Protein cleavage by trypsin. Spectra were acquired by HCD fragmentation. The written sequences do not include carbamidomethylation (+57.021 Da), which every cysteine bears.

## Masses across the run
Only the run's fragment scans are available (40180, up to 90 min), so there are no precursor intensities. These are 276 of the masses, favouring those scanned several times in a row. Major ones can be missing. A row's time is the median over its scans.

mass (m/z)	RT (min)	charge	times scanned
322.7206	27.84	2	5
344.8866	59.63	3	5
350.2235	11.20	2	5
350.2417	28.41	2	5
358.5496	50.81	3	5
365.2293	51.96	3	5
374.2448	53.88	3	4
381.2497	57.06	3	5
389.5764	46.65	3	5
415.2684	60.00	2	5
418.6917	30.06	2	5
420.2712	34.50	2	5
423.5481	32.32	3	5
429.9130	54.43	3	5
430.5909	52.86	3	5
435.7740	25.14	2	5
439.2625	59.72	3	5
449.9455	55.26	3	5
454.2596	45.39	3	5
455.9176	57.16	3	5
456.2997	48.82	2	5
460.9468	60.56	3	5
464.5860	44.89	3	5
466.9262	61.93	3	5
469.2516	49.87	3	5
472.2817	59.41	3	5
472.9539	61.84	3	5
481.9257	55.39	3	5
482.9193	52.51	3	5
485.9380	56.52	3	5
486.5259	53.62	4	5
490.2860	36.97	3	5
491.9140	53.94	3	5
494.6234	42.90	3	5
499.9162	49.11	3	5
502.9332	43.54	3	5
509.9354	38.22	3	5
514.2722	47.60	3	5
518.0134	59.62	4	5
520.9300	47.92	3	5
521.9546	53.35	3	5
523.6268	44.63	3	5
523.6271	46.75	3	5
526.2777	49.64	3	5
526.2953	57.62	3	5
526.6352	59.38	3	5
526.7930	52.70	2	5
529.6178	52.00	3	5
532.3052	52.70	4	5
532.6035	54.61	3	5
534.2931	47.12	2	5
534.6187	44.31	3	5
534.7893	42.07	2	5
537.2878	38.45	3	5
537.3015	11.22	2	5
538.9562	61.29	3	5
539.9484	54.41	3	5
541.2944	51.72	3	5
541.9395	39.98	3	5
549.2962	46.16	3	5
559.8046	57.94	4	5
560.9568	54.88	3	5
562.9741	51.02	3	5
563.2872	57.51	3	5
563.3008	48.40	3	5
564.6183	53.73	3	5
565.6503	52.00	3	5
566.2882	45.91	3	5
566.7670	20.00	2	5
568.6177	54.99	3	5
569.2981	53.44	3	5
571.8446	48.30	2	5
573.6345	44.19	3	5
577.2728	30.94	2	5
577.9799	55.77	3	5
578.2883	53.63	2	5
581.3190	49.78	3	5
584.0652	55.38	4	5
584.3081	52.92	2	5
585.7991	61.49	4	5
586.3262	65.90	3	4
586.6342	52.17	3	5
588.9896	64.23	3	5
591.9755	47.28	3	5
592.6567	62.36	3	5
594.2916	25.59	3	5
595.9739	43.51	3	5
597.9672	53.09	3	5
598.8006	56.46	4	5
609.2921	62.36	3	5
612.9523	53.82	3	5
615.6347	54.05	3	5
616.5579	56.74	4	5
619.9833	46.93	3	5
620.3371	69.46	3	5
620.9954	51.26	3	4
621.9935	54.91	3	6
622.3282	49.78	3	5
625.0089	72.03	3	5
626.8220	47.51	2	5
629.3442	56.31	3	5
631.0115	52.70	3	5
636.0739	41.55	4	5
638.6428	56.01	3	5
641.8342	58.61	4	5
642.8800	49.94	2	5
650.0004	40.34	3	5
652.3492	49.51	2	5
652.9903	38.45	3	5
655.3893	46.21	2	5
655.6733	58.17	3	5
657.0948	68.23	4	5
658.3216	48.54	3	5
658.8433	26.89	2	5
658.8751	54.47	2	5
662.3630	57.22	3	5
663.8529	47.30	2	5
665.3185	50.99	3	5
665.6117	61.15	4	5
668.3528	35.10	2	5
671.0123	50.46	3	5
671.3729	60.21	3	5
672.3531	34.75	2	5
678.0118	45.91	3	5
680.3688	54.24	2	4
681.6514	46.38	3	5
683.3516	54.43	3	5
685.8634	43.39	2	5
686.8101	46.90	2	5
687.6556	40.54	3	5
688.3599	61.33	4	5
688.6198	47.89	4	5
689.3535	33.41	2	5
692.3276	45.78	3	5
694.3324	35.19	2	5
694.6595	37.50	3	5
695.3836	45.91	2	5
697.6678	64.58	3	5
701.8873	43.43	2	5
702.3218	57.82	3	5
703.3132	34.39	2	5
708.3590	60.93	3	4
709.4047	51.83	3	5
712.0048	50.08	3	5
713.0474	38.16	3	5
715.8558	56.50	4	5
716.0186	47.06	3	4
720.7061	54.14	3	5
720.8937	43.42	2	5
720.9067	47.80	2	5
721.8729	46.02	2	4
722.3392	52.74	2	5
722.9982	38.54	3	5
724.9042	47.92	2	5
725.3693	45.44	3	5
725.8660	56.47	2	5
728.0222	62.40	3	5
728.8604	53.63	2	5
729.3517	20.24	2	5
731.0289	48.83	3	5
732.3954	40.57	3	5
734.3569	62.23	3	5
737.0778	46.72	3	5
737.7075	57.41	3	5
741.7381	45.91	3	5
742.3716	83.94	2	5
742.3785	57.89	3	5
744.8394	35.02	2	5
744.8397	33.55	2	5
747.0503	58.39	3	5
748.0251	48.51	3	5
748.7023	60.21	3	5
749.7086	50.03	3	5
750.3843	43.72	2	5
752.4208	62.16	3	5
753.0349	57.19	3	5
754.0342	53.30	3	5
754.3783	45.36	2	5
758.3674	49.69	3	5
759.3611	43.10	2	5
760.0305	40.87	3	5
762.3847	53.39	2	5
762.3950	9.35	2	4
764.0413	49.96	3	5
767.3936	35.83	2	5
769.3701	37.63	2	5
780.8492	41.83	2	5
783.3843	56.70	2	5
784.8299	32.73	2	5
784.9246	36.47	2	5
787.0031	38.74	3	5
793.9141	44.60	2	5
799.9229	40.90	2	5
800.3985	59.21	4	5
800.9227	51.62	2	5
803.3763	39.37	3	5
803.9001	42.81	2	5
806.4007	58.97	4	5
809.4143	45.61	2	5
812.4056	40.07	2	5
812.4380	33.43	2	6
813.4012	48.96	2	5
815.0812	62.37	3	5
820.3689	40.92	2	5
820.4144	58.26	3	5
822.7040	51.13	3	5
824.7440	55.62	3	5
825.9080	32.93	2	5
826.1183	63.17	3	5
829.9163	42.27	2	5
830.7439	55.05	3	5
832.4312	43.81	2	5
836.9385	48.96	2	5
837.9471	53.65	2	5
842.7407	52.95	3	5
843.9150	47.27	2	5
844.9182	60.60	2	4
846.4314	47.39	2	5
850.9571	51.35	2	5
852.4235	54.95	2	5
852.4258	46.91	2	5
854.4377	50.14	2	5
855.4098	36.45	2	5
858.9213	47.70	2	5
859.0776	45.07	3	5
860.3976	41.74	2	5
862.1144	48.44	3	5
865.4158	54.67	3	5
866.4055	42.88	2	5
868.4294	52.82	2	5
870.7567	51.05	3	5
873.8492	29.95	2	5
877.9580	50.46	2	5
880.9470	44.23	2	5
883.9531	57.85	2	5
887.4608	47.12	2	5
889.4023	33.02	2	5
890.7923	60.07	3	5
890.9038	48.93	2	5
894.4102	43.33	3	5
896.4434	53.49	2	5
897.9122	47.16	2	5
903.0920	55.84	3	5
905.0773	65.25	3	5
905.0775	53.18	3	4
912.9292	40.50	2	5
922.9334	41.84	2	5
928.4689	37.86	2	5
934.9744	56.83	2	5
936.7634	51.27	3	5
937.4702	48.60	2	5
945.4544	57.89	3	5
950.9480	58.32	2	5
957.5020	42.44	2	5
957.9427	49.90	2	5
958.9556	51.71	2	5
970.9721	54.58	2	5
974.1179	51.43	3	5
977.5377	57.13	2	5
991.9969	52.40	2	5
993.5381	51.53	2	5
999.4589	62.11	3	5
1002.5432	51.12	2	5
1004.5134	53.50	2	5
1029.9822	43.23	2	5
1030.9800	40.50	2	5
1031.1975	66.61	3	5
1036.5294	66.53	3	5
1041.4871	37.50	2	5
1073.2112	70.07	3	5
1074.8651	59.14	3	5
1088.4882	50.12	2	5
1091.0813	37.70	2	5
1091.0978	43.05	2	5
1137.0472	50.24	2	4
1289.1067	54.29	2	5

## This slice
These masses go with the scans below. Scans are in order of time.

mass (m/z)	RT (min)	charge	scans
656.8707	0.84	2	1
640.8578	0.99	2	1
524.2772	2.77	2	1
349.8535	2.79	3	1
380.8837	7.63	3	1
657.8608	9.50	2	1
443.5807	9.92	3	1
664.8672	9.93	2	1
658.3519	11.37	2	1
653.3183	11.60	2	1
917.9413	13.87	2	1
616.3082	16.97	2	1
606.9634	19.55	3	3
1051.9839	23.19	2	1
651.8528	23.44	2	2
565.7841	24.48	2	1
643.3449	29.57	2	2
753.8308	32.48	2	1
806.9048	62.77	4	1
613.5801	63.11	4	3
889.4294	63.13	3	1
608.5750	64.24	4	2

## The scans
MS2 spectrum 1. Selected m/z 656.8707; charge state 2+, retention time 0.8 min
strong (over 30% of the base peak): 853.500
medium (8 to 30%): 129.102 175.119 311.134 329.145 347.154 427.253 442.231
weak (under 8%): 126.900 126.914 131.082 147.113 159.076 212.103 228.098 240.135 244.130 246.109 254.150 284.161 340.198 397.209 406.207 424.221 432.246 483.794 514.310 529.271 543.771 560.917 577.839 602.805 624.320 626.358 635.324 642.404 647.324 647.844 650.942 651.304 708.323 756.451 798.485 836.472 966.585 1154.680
Sequences that fit:
1. SASTIPNKPNKR, 99%
Ions assigned: 131.082 a2 | 159.076 b2 | 175.119 y1 | 212.103 int PN | 228.098 b3-H2O | 246.109 b3 | 329.145 b4-H2O | 340.198 int PNK | 347.154 b4 | 427.253 y7^2 | 442.231 b5-H2O | 483.794 y8^2 | 514.310 y4 | 577.839 y10^2 | 642.404 y5 | 756.451 y6 | 836.472 y7-NH3 | 853.500 y7 | 966.585 y8

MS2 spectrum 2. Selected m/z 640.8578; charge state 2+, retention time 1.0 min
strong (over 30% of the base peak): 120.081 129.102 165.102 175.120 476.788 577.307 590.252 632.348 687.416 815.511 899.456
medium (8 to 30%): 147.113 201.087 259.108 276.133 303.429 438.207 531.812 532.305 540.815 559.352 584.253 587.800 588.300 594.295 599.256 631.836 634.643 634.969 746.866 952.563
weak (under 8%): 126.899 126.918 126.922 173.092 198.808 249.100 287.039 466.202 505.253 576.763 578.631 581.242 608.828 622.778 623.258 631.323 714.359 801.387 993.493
Sequences that fit:
1. AEQHKQATVIR, 99%
Ions assigned: 173.092 a2 | 175.120 y1 | 201.087 b2 | 438.207 a4 | 466.202 b4 | 476.788 y8^2 | 531.812 y9-H2O^2 | 532.305 y9-NH3^2 | 540.815 y9^2 | 559.352 y5 | 594.295 b5 | 631.836 prec-H2O^2 | 632.348 prec-NH3^2 | 687.416 y6 | 815.511 y7 | 952.563 y8 | 993.493 b9

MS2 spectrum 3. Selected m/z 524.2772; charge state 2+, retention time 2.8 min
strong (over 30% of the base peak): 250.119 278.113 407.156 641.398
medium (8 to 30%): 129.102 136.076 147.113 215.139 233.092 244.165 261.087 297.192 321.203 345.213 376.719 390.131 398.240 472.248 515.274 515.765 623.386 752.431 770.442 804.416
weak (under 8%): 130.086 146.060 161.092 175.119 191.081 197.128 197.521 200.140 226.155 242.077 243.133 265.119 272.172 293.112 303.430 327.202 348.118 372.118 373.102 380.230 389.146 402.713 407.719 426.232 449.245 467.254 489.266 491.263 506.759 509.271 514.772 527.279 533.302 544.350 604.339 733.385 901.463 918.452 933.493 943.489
Sequences that fit:
1. NYEPAKTPK, 99%
Ions assigned: 129.102 y1-H2O | 130.086 y1-NH3 | 136.076 imm. Y | 147.113 y1 | 200.140 int AK | 226.155 y2-H2O | 244.165 y2 | 250.119 a2 | 261.087 b2-NH3 | 265.119 int YE-CO | 278.113 b2 | 293.112 int YE | 297.192 int PAK | 321.203 y6^2 | 327.202 y3-H2O | 345.213 y3 | 376.719 y7-H2O^2 | 389.146 b3-H2O | 390.131 b3-NH3 | 398.240 int PAKT | 407.156 b3 | 426.232 int EPAK | 467.254 y8^2 | 515.274 prec-H2O^2 | 515.765 prec-NH3^2 | 544.350 y5 | 623.386 y6-H2O | 641.398 y6 | 752.431 y7-H2O | 770.442 y7

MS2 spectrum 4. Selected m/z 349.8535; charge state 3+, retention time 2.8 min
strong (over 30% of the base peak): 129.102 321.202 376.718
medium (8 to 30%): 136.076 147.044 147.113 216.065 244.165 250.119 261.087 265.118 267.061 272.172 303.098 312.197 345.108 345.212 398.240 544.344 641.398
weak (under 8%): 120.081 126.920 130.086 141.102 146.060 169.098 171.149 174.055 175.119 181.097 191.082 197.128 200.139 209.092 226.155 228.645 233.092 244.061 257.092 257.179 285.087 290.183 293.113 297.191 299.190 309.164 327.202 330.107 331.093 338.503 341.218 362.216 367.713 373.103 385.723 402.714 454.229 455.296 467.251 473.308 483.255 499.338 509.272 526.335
Same neutral mass as scan 3, in a different charge state and at about the same time. Shared peaks include scan 3's y1, y2, y3, y5, y6, y6^2 and y8^2.
Sequences that fit:
1. NYEPAKTPK, 99%
Ions assigned: 129.102 y1-H2O | 130.086 y1-NH3 | 136.076 imm. Y | 141.102 int PA-CO | 147.113 y1 | 169.098 int PA | 200.139 int AK | 226.155 y2-H2O | 228.645 y4-NH3^2 | 244.165 y2 | 250.119 a2 | 261.087 b2-NH3 | 265.118 int YE-CO | 293.113 int YE | 297.191 int PAK | 312.197 y6-H2O^2 | 321.202 y6^2 | 327.202 y3-H2O | 345.212 y3 | 376.718 y7-H2O^2 | 385.723 y7^2 | 398.240 int PAKT | 455.296 y4-H2O | 467.251 y8^2 | 473.308 y4 | 526.335 y5-H2O | 544.344 y5 | 641.398 y6

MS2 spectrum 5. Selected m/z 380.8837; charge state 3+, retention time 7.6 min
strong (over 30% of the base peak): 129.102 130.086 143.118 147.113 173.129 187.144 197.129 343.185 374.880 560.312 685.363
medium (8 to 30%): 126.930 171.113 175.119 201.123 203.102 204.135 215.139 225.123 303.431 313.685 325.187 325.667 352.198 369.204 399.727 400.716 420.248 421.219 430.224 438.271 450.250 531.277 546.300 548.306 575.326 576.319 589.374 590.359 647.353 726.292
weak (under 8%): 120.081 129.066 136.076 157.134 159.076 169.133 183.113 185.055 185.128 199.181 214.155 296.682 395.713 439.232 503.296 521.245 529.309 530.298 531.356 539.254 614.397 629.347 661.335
Sequences that fit:
1. QLTIHQSSVK, 99%
Ions assigned: 129.102 y1-H2O | 130.086 y1-NH3 | 147.113 y1 | 214.155 a2 | 225.123 b2-NH3 | 325.187 b3-H2O | 343.185 y6^2 | 352.198 b6-H2O^2 | 374.880 prec-H2O^3 | 395.713 b7-H2O^2 | 399.727 y7^2 | 420.248 y4 | 438.271 b4-H2O | 439.232 b8-H2O^2 | 450.250 y8^2 | 530.298 y5-H2O | 531.277 y5-NH3 | 548.306 y5 | 575.326 b5-H2O | 576.319 b5-NH3 | 685.363 y6

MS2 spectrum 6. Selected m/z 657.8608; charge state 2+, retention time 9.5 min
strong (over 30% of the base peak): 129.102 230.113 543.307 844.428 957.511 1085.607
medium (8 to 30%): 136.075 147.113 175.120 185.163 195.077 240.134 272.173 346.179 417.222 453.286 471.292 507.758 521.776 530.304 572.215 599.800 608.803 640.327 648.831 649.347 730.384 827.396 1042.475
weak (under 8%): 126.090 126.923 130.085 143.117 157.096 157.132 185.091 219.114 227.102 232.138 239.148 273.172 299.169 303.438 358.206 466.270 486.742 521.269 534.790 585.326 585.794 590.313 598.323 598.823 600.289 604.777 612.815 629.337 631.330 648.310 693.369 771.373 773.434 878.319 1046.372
Sequences that fit:
1. TQKLNAELANGR, 99%
Ions assigned: 175.120 y1 | 230.113 b2 | 232.138 y2 | 299.169 int LNA | 346.179 y3 | 358.206 b3 | 417.222 y4 | 453.286 b4-H2O | 471.292 b4 | 530.304 y5 | 534.790 y10-NH3^2 | 543.307 y10^2 | 598.823 y11-NH3^2 | 649.347 prec-NH3^2 | 730.384 y7 | 827.396 y8-NH3 | 844.428 y8 | 957.511 y9 | 1085.607 y10

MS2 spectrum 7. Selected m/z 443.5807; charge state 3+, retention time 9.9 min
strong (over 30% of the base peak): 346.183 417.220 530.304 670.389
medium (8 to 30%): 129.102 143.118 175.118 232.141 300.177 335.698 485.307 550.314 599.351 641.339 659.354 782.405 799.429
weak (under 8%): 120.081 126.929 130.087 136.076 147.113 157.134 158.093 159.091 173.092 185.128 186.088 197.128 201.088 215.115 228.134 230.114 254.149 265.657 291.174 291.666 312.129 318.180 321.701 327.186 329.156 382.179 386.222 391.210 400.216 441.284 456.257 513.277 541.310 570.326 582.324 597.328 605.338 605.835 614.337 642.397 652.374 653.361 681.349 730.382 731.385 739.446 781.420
Compared with scan 6, the neutral mass is about 14.01 Da heavier. The peaks in common include scan 6's b2, y1, y2, y3, y4, y5 and y7. Moved by the same mass, divided by the ion's charge: that scan's b4 to 485.307, y10^2 to 550.314.
Sequences that fit:
1. TQK[+14.0157]LNAELANGR, 90%
Ions assigned: 157.134 int LA-CO | 158.093 y1-NH3 | 173.092 int AE-CO | 175.118 y1 | 185.128 int LA | 186.088 int NA | 201.088 int AE | 215.115 y2-NH3 | 228.134 int LN | 230.114 b2 | 232.141 y2 | 265.657 y5^2 | 291.174 b5-H2O^2 | 291.666 b5-NH3^2 | 300.177 b5^2 | 327.186 b6-NH3^2 | 329.156 y3-NH3 | 335.698 b6^2 | 346.183 y3 | 391.210 b7-H2O^2 | 400.216 b7^2 | 417.220 y4 | 441.284 int K[+14.0157]LNA | 485.307 b4 | 513.277 y5-NH3 | 530.304 y5 | 541.310 y10-H2O^2 | 550.314 y10^2 | 582.324 b5-NH3 | 599.351 b5 | 605.338 y11-H2O^2 | 605.835 y11-NH3^2 | 614.337 y11^2 | 641.339 y6-H2O | 642.397 a6 | 652.374 b6-H2O | 653.361 b6-NH3 | 670.389 b6 | 730.382 y7 | 781.420 b7-H2O | 782.405 b7-NH3 | 799.429 b7

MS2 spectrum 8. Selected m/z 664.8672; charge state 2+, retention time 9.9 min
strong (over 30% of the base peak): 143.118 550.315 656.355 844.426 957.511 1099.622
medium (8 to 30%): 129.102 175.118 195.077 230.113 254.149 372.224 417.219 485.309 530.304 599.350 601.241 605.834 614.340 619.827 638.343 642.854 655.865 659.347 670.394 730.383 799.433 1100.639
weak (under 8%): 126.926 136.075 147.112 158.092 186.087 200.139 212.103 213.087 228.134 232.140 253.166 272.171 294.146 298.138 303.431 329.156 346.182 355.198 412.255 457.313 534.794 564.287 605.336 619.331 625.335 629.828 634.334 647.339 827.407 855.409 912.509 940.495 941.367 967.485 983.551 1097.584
The same neutral mass as scan 7, in a different charge state and at about the same time. The peaks in common include scan 7's y1, y2, y3, y4, y5, y7, y10^2 and y11^2.
Sequences that fit:
1. TQK[+14.0157]LNAELANGR, 90%
Ions assigned: 158.092 y1-NH3 | 175.118 y1 | 186.087 int NA | 200.139 int LN-CO | 212.103 b2-H2O | 213.087 b2-NH3 | 228.134 int LN | 230.113 b2 | 232.140 y2 | 329.156 y3-NH3 | 346.182 y3 | 355.198 b3-NH3 | 372.224 b3 | 417.219 y4 | 457.313 a4 | 485.309 b4 | 530.304 y5 | 550.315 y10^2 | 599.350 b5 | 605.336 y11-H2O^2 | 605.834 y11-NH3^2 | 614.340 y11^2 | 655.865 prec-H2O^2 | 656.355 prec-NH3^2 | 659.347 y6 | 670.394 b6 | 730.383 y7 | 799.433 b7 | 827.407 y8-NH3 | 844.426 y8 | 912.509 b8 | 957.511 y9 | 983.551 b9 | 1097.584 b10 | 1099.622 y10

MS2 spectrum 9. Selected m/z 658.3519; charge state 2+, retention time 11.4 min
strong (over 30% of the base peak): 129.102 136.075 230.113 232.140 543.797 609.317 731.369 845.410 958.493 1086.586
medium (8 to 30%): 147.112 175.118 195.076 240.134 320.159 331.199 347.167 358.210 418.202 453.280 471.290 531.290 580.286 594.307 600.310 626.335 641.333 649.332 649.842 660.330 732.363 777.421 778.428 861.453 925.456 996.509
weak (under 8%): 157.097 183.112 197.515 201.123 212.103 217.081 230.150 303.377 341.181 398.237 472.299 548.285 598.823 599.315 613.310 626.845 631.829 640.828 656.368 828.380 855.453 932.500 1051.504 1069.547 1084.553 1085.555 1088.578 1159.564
Against scan 6, this peptide measures about 0.98 Da heavier. Shared peaks include scan 6's b2, b3, b4, y1 and y2. Shifted by that mass: scan 6's y3 to 347.167, y4 to 418.202, y5 to 531.290, y7 to 731.369, y8 to 845.410.
Sequences that fit:
1. TQKLNAELAN[+0.9840]GR, 99%
Ions assigned: 175.118 y1 | 212.103 b2-H2O | 230.113 b2 | 232.140 y2 | 341.181 b3-NH3 | 347.167 y3 | 358.210 b3 | 418.202 y4 | 453.280 b4-H2O | 471.290 b4 | 531.290 y5 | 543.797 y10^2 | 598.823 y11-H2O^2 | 599.315 y11-NH3^2 | 649.842 prec-NH3^2 | 656.368 b6 | 660.330 y6 | 731.369 y7 | 828.380 y8-NH3 | 845.410 y8 | 958.493 y9 | 1069.547 y10-NH3 | 1084.553 b10 | 1085.555 b10 M+1 | 1086.586 y10

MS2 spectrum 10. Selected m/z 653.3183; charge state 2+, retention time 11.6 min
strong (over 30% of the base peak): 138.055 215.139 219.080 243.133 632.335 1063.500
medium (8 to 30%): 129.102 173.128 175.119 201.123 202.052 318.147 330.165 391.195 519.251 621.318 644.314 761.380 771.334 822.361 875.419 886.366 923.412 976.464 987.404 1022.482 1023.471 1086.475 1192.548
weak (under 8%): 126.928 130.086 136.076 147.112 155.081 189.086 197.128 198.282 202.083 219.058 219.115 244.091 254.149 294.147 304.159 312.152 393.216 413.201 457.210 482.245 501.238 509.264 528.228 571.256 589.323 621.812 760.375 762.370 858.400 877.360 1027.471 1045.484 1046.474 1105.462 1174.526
Sequences that fit:
1. LESTNEIQSER, 99%
Ions assigned: 175.119 y1 | 189.086 int ST | 215.139 a2 | 243.133 b2 | 244.091 int NE | 304.159 y2 | 312.152 b3-H2O | 330.165 b3 | 391.195 y3 | 413.201 b4-H2O | 501.238 y4-H2O | 519.251 y4 | 528.228 b5-NH3 | 632.335 y5 | 644.314 prec-H2O^2 | 761.380 y6 | 858.400 y7-NH3 | 875.419 y7 | 976.464 y8 | 1045.484 y9-H2O | 1046.474 y9-NH3 | 1063.500 y9 | 1174.526 y10-H2O | 1192.548 y10
Probably co-isolated: AM[+15.9949]VTDAENYM[+15.9949]K, 2+, precursor 652.78. Ions: 147.112 y1 | 219.080 b2 | 294.147 y2 | 318.147 b3 | 457.210 y3 | 571.256 y4 | 771.334 y6 | 987.404 y8 | 1086.475 y9

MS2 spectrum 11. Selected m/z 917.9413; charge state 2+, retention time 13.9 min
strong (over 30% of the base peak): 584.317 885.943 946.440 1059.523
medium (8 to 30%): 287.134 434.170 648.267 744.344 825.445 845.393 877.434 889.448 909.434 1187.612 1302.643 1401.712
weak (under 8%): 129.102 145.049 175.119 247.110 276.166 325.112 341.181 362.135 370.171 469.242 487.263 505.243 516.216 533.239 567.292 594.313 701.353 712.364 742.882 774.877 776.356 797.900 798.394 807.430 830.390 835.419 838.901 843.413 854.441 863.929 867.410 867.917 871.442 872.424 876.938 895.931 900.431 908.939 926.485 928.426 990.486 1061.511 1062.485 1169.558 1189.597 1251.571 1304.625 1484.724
Sequences that fit:
1. TGQM[+15.9949]VDKITTCPPNTR, 99%
Ions assigned: 175.119 y1 | 247.110 int M[+15.9949]V | 276.166 y2 | 287.134 b3 | 362.135 int M[+15.9949]VD | 370.171 b4-CH4SO | 434.170 b4 | 469.242 b5-CH4SO | 487.263 y4 | 505.243 a5 | 516.216 b5-NH3 | 533.239 b5 | 567.292 y5-NH3 | 584.317 y5 | 594.313 y10^2 | 648.267 b6 | 701.353 y12^2 | 712.364 b7-CH4SO | 742.882 y13-CH4SO^2 | 744.344 y6 | 774.877 y13^2 | 776.356 b7 | 825.445 b8-CH4SO | 830.390 y14-NH3^2 | 835.419 y15-CH4SO^2 | 838.901 y14^2 | 845.393 y7 | 867.410 y15^2 | 867.917 y15^2 M+1 | 871.442 b8-H2O | 872.424 b8-NH3 | 885.943 prec-CH4SO^2 | 889.448 b8 | 908.939 prec-H2O^2 | 909.434 prec-NH3^2 | 928.426 y8-H2O | 946.440 y8 | 990.486 b9 | 1059.523 y9 | 1187.612 y10 | 1251.571 b11 | 1302.643 y11 | 1401.712 y12

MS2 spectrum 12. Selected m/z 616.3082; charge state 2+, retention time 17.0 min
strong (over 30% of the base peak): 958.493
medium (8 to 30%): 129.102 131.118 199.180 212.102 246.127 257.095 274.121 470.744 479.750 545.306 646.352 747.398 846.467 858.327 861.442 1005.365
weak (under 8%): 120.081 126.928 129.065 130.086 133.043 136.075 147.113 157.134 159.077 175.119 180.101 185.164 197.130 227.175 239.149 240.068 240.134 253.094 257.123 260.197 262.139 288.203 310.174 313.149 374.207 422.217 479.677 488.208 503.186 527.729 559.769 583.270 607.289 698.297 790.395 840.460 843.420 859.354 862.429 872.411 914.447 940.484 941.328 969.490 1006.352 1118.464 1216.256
Sequences that fit:
1. LCPNTTGAEIR, 99%
Ions assigned: 129.065 int GA | 133.043 imm. C(cam) | 159.077 int TG | 175.119 y1 | 212.102 int PN | 246.127 a2 | 274.121 b2 | 288.203 y2 | 313.149 int PNT | 374.207 y7^2 | 422.217 y8-H2O^2 | 470.744 y9-H2O^2 | 479.750 y9^2 | 545.306 y5 | 559.769 y10^2 | 646.352 y6 | 747.398 y7 | 861.442 y8 | 940.484 y9-H2O | 958.493 y9
Probably co-isolated: LLM[+15.9949]CDGSEYK, 2+, precursor 616.27. Ions: 147.113 y1 | 227.175 b2 | 310.174 y2 | 583.270 y5 | 698.297 y6 | 858.327 y7 | 1005.365 y8

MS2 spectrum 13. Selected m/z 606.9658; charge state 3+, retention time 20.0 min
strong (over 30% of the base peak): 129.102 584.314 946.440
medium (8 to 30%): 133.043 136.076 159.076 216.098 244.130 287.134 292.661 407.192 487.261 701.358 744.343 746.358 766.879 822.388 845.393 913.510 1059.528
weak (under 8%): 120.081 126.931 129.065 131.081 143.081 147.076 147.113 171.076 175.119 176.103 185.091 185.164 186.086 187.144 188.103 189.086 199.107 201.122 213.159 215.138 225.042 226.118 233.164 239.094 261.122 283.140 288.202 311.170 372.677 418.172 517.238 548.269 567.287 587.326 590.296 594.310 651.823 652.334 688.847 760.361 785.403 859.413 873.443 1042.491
Compared with scan 11, this peptide measures about 15.99 Da lighter. Shared peaks include scan 11's y4, y5, y6, y7, y8, y9, y10^2 and y12^2. Shifted by that mass, divided by the ion's charge: that scan's b4 to 418.172, b5 to 517.238, b7 to 760.361, b8 to 873.443, y13^2 to 766.879.
Sequences that fit:
1. TGQMVDKITTCPPNTR, 99%
Ions assigned: 131.081 a2 | 133.043 imm. C(cam) | 159.076 b2 | 175.119 y1 | 186.086 int GQ | 187.144 int IT-CO | 188.103 int NT-CO | 215.138 int IT | 216.098 int NT | 244.130 int DK | 287.134 b3 | 292.661 y5^2 | 372.677 y6^2 | 418.172 b4 | 487.261 y4 | 517.238 b5 | 567.287 y5-NH3 | 584.314 y5 | 594.310 y10^2 | 651.823 y11^2 | 701.358 y12^2 | 744.343 y6 | 760.361 b7 | 766.879 y13^2 | 822.388 y14-NH3^2 | 845.393 y7 | 859.413 y15^2 | 873.443 b8 | 946.440 y8 | 1042.491 y9-NH3 | 1059.528 y9

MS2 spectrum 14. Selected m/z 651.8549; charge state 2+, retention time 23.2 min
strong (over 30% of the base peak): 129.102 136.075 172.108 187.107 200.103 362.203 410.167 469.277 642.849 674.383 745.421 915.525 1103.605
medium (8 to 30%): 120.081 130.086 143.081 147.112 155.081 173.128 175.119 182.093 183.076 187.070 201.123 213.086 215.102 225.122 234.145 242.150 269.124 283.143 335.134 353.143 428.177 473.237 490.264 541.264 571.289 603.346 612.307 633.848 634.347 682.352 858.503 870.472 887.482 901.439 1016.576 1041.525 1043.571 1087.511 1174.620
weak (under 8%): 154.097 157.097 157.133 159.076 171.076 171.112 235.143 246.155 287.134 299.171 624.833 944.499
Sequences that fit:
1. QASTGLAALQGASK, 99%
Ions assigned: 129.102 y1-H2O | 130.086 y1-NH3 | 143.081 int AA | 147.112 y1 | 159.076 int AS | 171.112 int GL | 172.108 a2 | 182.093 b2-H2O | 183.076 b2-NH3 | 200.103 b2 | 234.145 y2 | 242.150 int LQ | 269.124 b3-H2O | 287.134 b3 | 299.171 int LQG | 362.203 y4 | 428.177 b5-NH3 | 473.237 y5-NH3 | 490.264 y5 | 541.264 b6-NH3 | 603.346 y6 | 642.849 prec-H2O^2 | 674.383 y7 | 682.352 b8-H2O | 745.421 y8 | 858.503 y9 | 915.525 y10 | 1016.576 y11 | 1103.605 y12

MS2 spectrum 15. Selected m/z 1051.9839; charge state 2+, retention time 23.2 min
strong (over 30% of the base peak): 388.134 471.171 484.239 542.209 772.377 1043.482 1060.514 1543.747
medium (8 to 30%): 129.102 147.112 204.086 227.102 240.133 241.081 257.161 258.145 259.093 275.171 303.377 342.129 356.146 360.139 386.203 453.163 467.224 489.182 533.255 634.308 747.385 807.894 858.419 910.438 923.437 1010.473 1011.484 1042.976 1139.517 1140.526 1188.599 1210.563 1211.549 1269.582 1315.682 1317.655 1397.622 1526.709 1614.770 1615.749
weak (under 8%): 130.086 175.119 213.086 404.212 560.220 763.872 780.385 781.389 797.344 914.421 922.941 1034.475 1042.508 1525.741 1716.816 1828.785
Sequences that fit:
1. [+42.0106]-SEETAPEEKPSELTEEQK, 99%
Ions assigned: 129.102 y1-H2O | 130.086 y1-NH3 | 147.112 y1 | 227.102 int PE | 241.081 b2-H2O | 257.161 y2-H2O | 258.145 y2-NH3 | 259.093 b2 | 275.171 y2 | 356.146 int PEE | 360.139 a3 | 386.203 y3-H2O | 388.134 b3 | 404.212 y3 | 471.171 b4-H2O | 484.239 int PEEK | 489.182 b4 | 533.255 y4 | 542.209 b5-H2O | 560.220 b5 | 634.308 y5 | 747.385 y6 | 763.872 y13-NH3^2 | 772.377 y13^2 | 807.894 y14^2 | 858.419 y15^2 | 914.421 y16-NH3^2 | 922.941 y16^2 | 1042.508 y9-H2O | 1042.976 prec-H2O^2 | 1043.482 prec-H2O^2 M+1 | 1060.514 y9 | 1188.599 y10 | 1317.655 y11 | 1525.741 y13-H2O | 1526.709 y13-NH3 | 1543.747 y13 | 1614.770 y14 | 1828.785 b16

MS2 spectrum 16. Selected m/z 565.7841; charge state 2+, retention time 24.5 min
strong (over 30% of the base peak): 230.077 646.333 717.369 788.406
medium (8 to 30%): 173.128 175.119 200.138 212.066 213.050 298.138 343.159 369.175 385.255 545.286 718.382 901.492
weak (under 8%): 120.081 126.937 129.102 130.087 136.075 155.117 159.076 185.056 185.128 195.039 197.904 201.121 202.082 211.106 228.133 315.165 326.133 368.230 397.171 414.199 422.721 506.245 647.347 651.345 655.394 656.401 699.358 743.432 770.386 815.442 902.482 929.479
Sequences that fit:
1. DNLAATCPIR, 99%
Ions assigned: 175.119 y1 | 185.128 int LA | 200.138 int NL-CO | 202.082 a2 | 212.066 b2-H2O | 213.050 b2-NH3 | 228.133 int NL | 230.077 b2 | 315.165 a3 | 326.133 b3-NH3 | 343.159 b3 | 368.230 y3-NH3 | 385.255 y3 | 397.171 b4-NH3 | 414.199 b4 | 545.286 y4 | 646.333 y5 | 699.358 y6-H2O | 717.369 y6 | 788.406 y7 | 901.492 y8

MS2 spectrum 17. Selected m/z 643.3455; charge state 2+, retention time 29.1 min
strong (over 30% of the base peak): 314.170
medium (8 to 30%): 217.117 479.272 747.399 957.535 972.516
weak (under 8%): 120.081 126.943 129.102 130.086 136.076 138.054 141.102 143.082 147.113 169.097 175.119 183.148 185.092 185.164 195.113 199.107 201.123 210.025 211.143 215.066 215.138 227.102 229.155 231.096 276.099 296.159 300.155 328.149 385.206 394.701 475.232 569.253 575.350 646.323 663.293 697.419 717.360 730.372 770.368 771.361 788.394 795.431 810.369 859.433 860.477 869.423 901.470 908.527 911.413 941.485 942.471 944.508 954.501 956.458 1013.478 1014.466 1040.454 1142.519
Sequences that fit:
1. M[+15.9949]QKEIAALAPPT, 99%
Ions assigned: 141.102 int AP-CO | 143.082 int AA | 169.097 int AP | 195.113 int PP | 199.107 y2-H2O | 217.117 y2 | 276.099 b2 | 296.159 y3-H2O | 314.170 y3 | 385.206 y4 | 394.701 b7^2 | 646.323 b5 | 717.360 b6 | 771.361 b7-NH3 | 788.394 b7 | 901.470 b8 | 954.501 b9-H2O | 972.516 b9

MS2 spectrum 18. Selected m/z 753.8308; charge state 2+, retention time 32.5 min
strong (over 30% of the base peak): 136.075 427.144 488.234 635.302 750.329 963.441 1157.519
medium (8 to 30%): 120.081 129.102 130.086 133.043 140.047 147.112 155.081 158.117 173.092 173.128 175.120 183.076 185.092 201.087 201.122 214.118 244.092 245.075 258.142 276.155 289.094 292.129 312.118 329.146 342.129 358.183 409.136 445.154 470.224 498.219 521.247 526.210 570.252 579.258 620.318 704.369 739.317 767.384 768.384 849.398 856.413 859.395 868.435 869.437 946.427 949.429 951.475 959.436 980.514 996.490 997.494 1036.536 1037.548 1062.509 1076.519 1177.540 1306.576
Sequences that fit:
1. EAEDVNVDFPDEK, 99%
Ions assigned: 120.081 imm. F | 129.102 y1-H2O | 130.086 y1-NH3 | 147.112 y1 | 173.092 a2 | 183.076 b2-H2O | 201.087 b2 | 214.118 int VN | 245.075 int ED | 258.142 y2-H2O | 276.155 y2 | 312.118 b3-H2O | 329.146 int DVN | 342.129 int PDE | 427.144 b4-H2O | 445.154 b4 | 470.224 y4-H2O | 488.234 y4 | 526.210 b5-H2O | 635.302 y5 | 750.329 y6 | 849.398 y7 | 963.441 y8 | 1062.509 y9 | 1177.540 y10 | 1306.576 y11

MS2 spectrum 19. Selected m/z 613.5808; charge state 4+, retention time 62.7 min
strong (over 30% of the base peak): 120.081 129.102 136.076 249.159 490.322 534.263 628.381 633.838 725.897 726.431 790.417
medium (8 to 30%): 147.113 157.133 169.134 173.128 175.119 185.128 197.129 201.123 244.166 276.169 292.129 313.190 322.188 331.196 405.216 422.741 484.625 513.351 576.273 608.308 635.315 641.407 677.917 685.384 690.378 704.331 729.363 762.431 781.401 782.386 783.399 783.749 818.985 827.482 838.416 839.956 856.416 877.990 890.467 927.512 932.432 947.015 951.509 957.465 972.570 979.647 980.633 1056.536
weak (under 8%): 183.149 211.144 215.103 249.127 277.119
Sequences that fit:
1. AE[+14.0157]SKELTVEAIPRPEDLLDSPK, 80%
Ions assigned: 129.102 y1-H2O | 147.113 y1 | 215.103 b2 | 244.166 y2 | 313.190 y3-H2O | 331.196 y3 | 633.838 y11^2 | 690.378 y12^2 | 725.897 y13^2 | 790.417 y14^2 | 839.956 y15^2 | 890.467 b16^2 | 947.015 b17^2

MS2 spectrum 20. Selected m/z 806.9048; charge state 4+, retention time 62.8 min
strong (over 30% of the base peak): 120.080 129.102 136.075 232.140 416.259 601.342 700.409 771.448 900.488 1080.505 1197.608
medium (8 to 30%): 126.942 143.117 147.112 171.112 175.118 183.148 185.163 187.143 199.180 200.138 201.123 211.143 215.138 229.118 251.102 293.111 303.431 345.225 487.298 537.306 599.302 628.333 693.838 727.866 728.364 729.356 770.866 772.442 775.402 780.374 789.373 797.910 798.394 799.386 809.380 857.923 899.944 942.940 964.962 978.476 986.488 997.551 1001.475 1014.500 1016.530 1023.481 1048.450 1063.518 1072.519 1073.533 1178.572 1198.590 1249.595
Sequences that fit: unknown

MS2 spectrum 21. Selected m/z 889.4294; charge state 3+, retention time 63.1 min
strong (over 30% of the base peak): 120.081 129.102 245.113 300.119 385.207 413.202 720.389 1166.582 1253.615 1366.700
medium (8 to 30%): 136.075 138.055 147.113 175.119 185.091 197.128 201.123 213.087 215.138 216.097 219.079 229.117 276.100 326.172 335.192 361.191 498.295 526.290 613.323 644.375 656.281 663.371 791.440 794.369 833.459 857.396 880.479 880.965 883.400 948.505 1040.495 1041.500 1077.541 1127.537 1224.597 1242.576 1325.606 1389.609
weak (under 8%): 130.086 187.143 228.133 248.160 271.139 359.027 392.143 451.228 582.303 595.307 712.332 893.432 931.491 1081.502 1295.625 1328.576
Sequences that fit:
1. AHILM[+15.9949]N[+0.9840]GESQETLFEDIGSQISTK selected as M+1, 90%
Ions assigned: 120.081 imm. F | 129.102 y1-H2O | 130.086 y1-NH3 | 147.113 y1 | 248.160 y2 | 335.192 y3 | 392.143 int FED | 582.303 b5 | 656.281 b12-NH3^2 | 663.371 y6 | 712.332 b13-H2O^2 | 720.389 y7 | 833.459 y8 | 883.400 b8 | 931.491 y9-NH3 | 948.505 y9 | 1077.541 y10 | 1224.597 y11 | 1328.576 b12

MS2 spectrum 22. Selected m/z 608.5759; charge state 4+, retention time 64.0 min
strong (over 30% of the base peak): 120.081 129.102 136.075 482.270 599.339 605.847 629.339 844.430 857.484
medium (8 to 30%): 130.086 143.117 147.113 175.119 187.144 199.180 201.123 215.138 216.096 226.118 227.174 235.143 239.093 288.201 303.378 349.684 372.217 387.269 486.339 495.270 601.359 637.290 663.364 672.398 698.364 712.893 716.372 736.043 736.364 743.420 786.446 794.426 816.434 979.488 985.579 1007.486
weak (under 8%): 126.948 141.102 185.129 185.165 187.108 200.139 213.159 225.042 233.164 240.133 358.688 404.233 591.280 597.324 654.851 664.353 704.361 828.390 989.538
Sequences that fit:
1. RLPDFSQYVDPQKANADVVLR, 99%
Ions assigned: 120.081 imm. F | 136.075 imm. Y | 175.119 y1 | 185.165 int VL-CO | 200.139 int KA | 213.159 int VL | 216.096 int SQ | 226.118 int PQ | 288.201 y2 | 349.684 b6-H2O^2 | 358.688 b6^2 | 387.269 y3 | 404.233 y11^3 | 482.270 b4 | 486.339 y4 | 597.324 y11-NH3^2 | 601.359 y5 | 605.847 y11^2 | 629.339 b5 | 654.851 y12-NH3^2 | 663.364 y12^2 | 672.398 y6 | 698.364 b6-H2O | 712.893 y13^2 | 716.372 b6 | 786.446 y7 | 794.426 y14^2 | 816.434 a7 | 844.430 b7 | 857.484 y8 | 985.579 y9 | 1007.486 b8

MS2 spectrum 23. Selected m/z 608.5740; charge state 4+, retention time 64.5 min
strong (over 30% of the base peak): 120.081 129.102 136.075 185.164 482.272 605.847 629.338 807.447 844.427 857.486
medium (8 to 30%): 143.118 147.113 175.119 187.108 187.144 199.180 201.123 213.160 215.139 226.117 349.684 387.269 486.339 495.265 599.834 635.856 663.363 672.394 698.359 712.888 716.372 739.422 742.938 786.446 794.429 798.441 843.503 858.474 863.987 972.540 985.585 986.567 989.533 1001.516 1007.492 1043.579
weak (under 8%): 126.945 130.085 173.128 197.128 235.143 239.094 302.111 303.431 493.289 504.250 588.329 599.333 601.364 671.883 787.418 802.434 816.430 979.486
The same precursor as scan 22. Shared peaks include that scan's y6, y7, y8, y9, y11^2, y12^2, y13^2 and y14^2.
Sequences that fit:
1. RLPDFSQYVDPQKANADVVLR, 99%
Ions assigned: 120.081 imm. F | 136.075 imm. Y | 175.119 y1 | 185.164 int VL-CO | 213.160 int VL | 226.117 int PQ | 349.684 b6-H2O^2 | 387.269 y3 | 482.272 b4 | 486.339 y4 | 493.289 y9^2 | 504.250 b8^2 | 601.364 y5 | 605.847 y11^2 | 629.338 b5 | 663.363 y12^2 | 672.394 y6 | 698.359 b6-H2O | 712.888 y13^2 | 716.372 b6 | 786.446 y7 | 794.429 y14^2 | 816.430 a7 | 844.427 b7 | 857.486 y8 | 985.585 y9 | 1007.492 b8

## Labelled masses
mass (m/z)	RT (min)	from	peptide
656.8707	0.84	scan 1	SASTIPNKPNKR
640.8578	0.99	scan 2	AEQHKQATVIR
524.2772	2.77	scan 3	NYEPAKTPK
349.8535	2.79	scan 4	NYEPAKTPK
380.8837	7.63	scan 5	QLTIHQSSVK
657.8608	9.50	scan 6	TQKLNAELANGR
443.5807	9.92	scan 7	TQK[+14.0157]LNAELANGR
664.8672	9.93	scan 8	TQK[+14.0157]LNAELANGR
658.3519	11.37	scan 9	TQKLNAELAN[+0.9840]GR
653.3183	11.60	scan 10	LESTNEIQSER
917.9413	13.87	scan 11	TGQM[+15.9949]VDKITTCPPNTR
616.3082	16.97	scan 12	LCPNTTGAEIR
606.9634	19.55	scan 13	TGQMVDKITTCPPNTR
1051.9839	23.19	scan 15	[+42.0106]-SEETAPEEKPSELTEEQK
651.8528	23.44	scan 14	QASTGLAALQGASK
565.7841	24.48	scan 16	DNLAATCPIR
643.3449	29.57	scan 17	M[+15.9949]QKEIAALAPPT
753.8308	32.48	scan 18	EAEDVNVDFPDEK
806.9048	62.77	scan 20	unassigned
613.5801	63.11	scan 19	AE[+14.0157]SKELTVEAIPRPEDLLDSPK (uncertain)
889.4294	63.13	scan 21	AHILM[+15.9949]N[+0.9840]GESQETLFEDIGSQISTK selected as M+1
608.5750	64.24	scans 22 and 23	RLPDFSQYVDPQKANADVVLR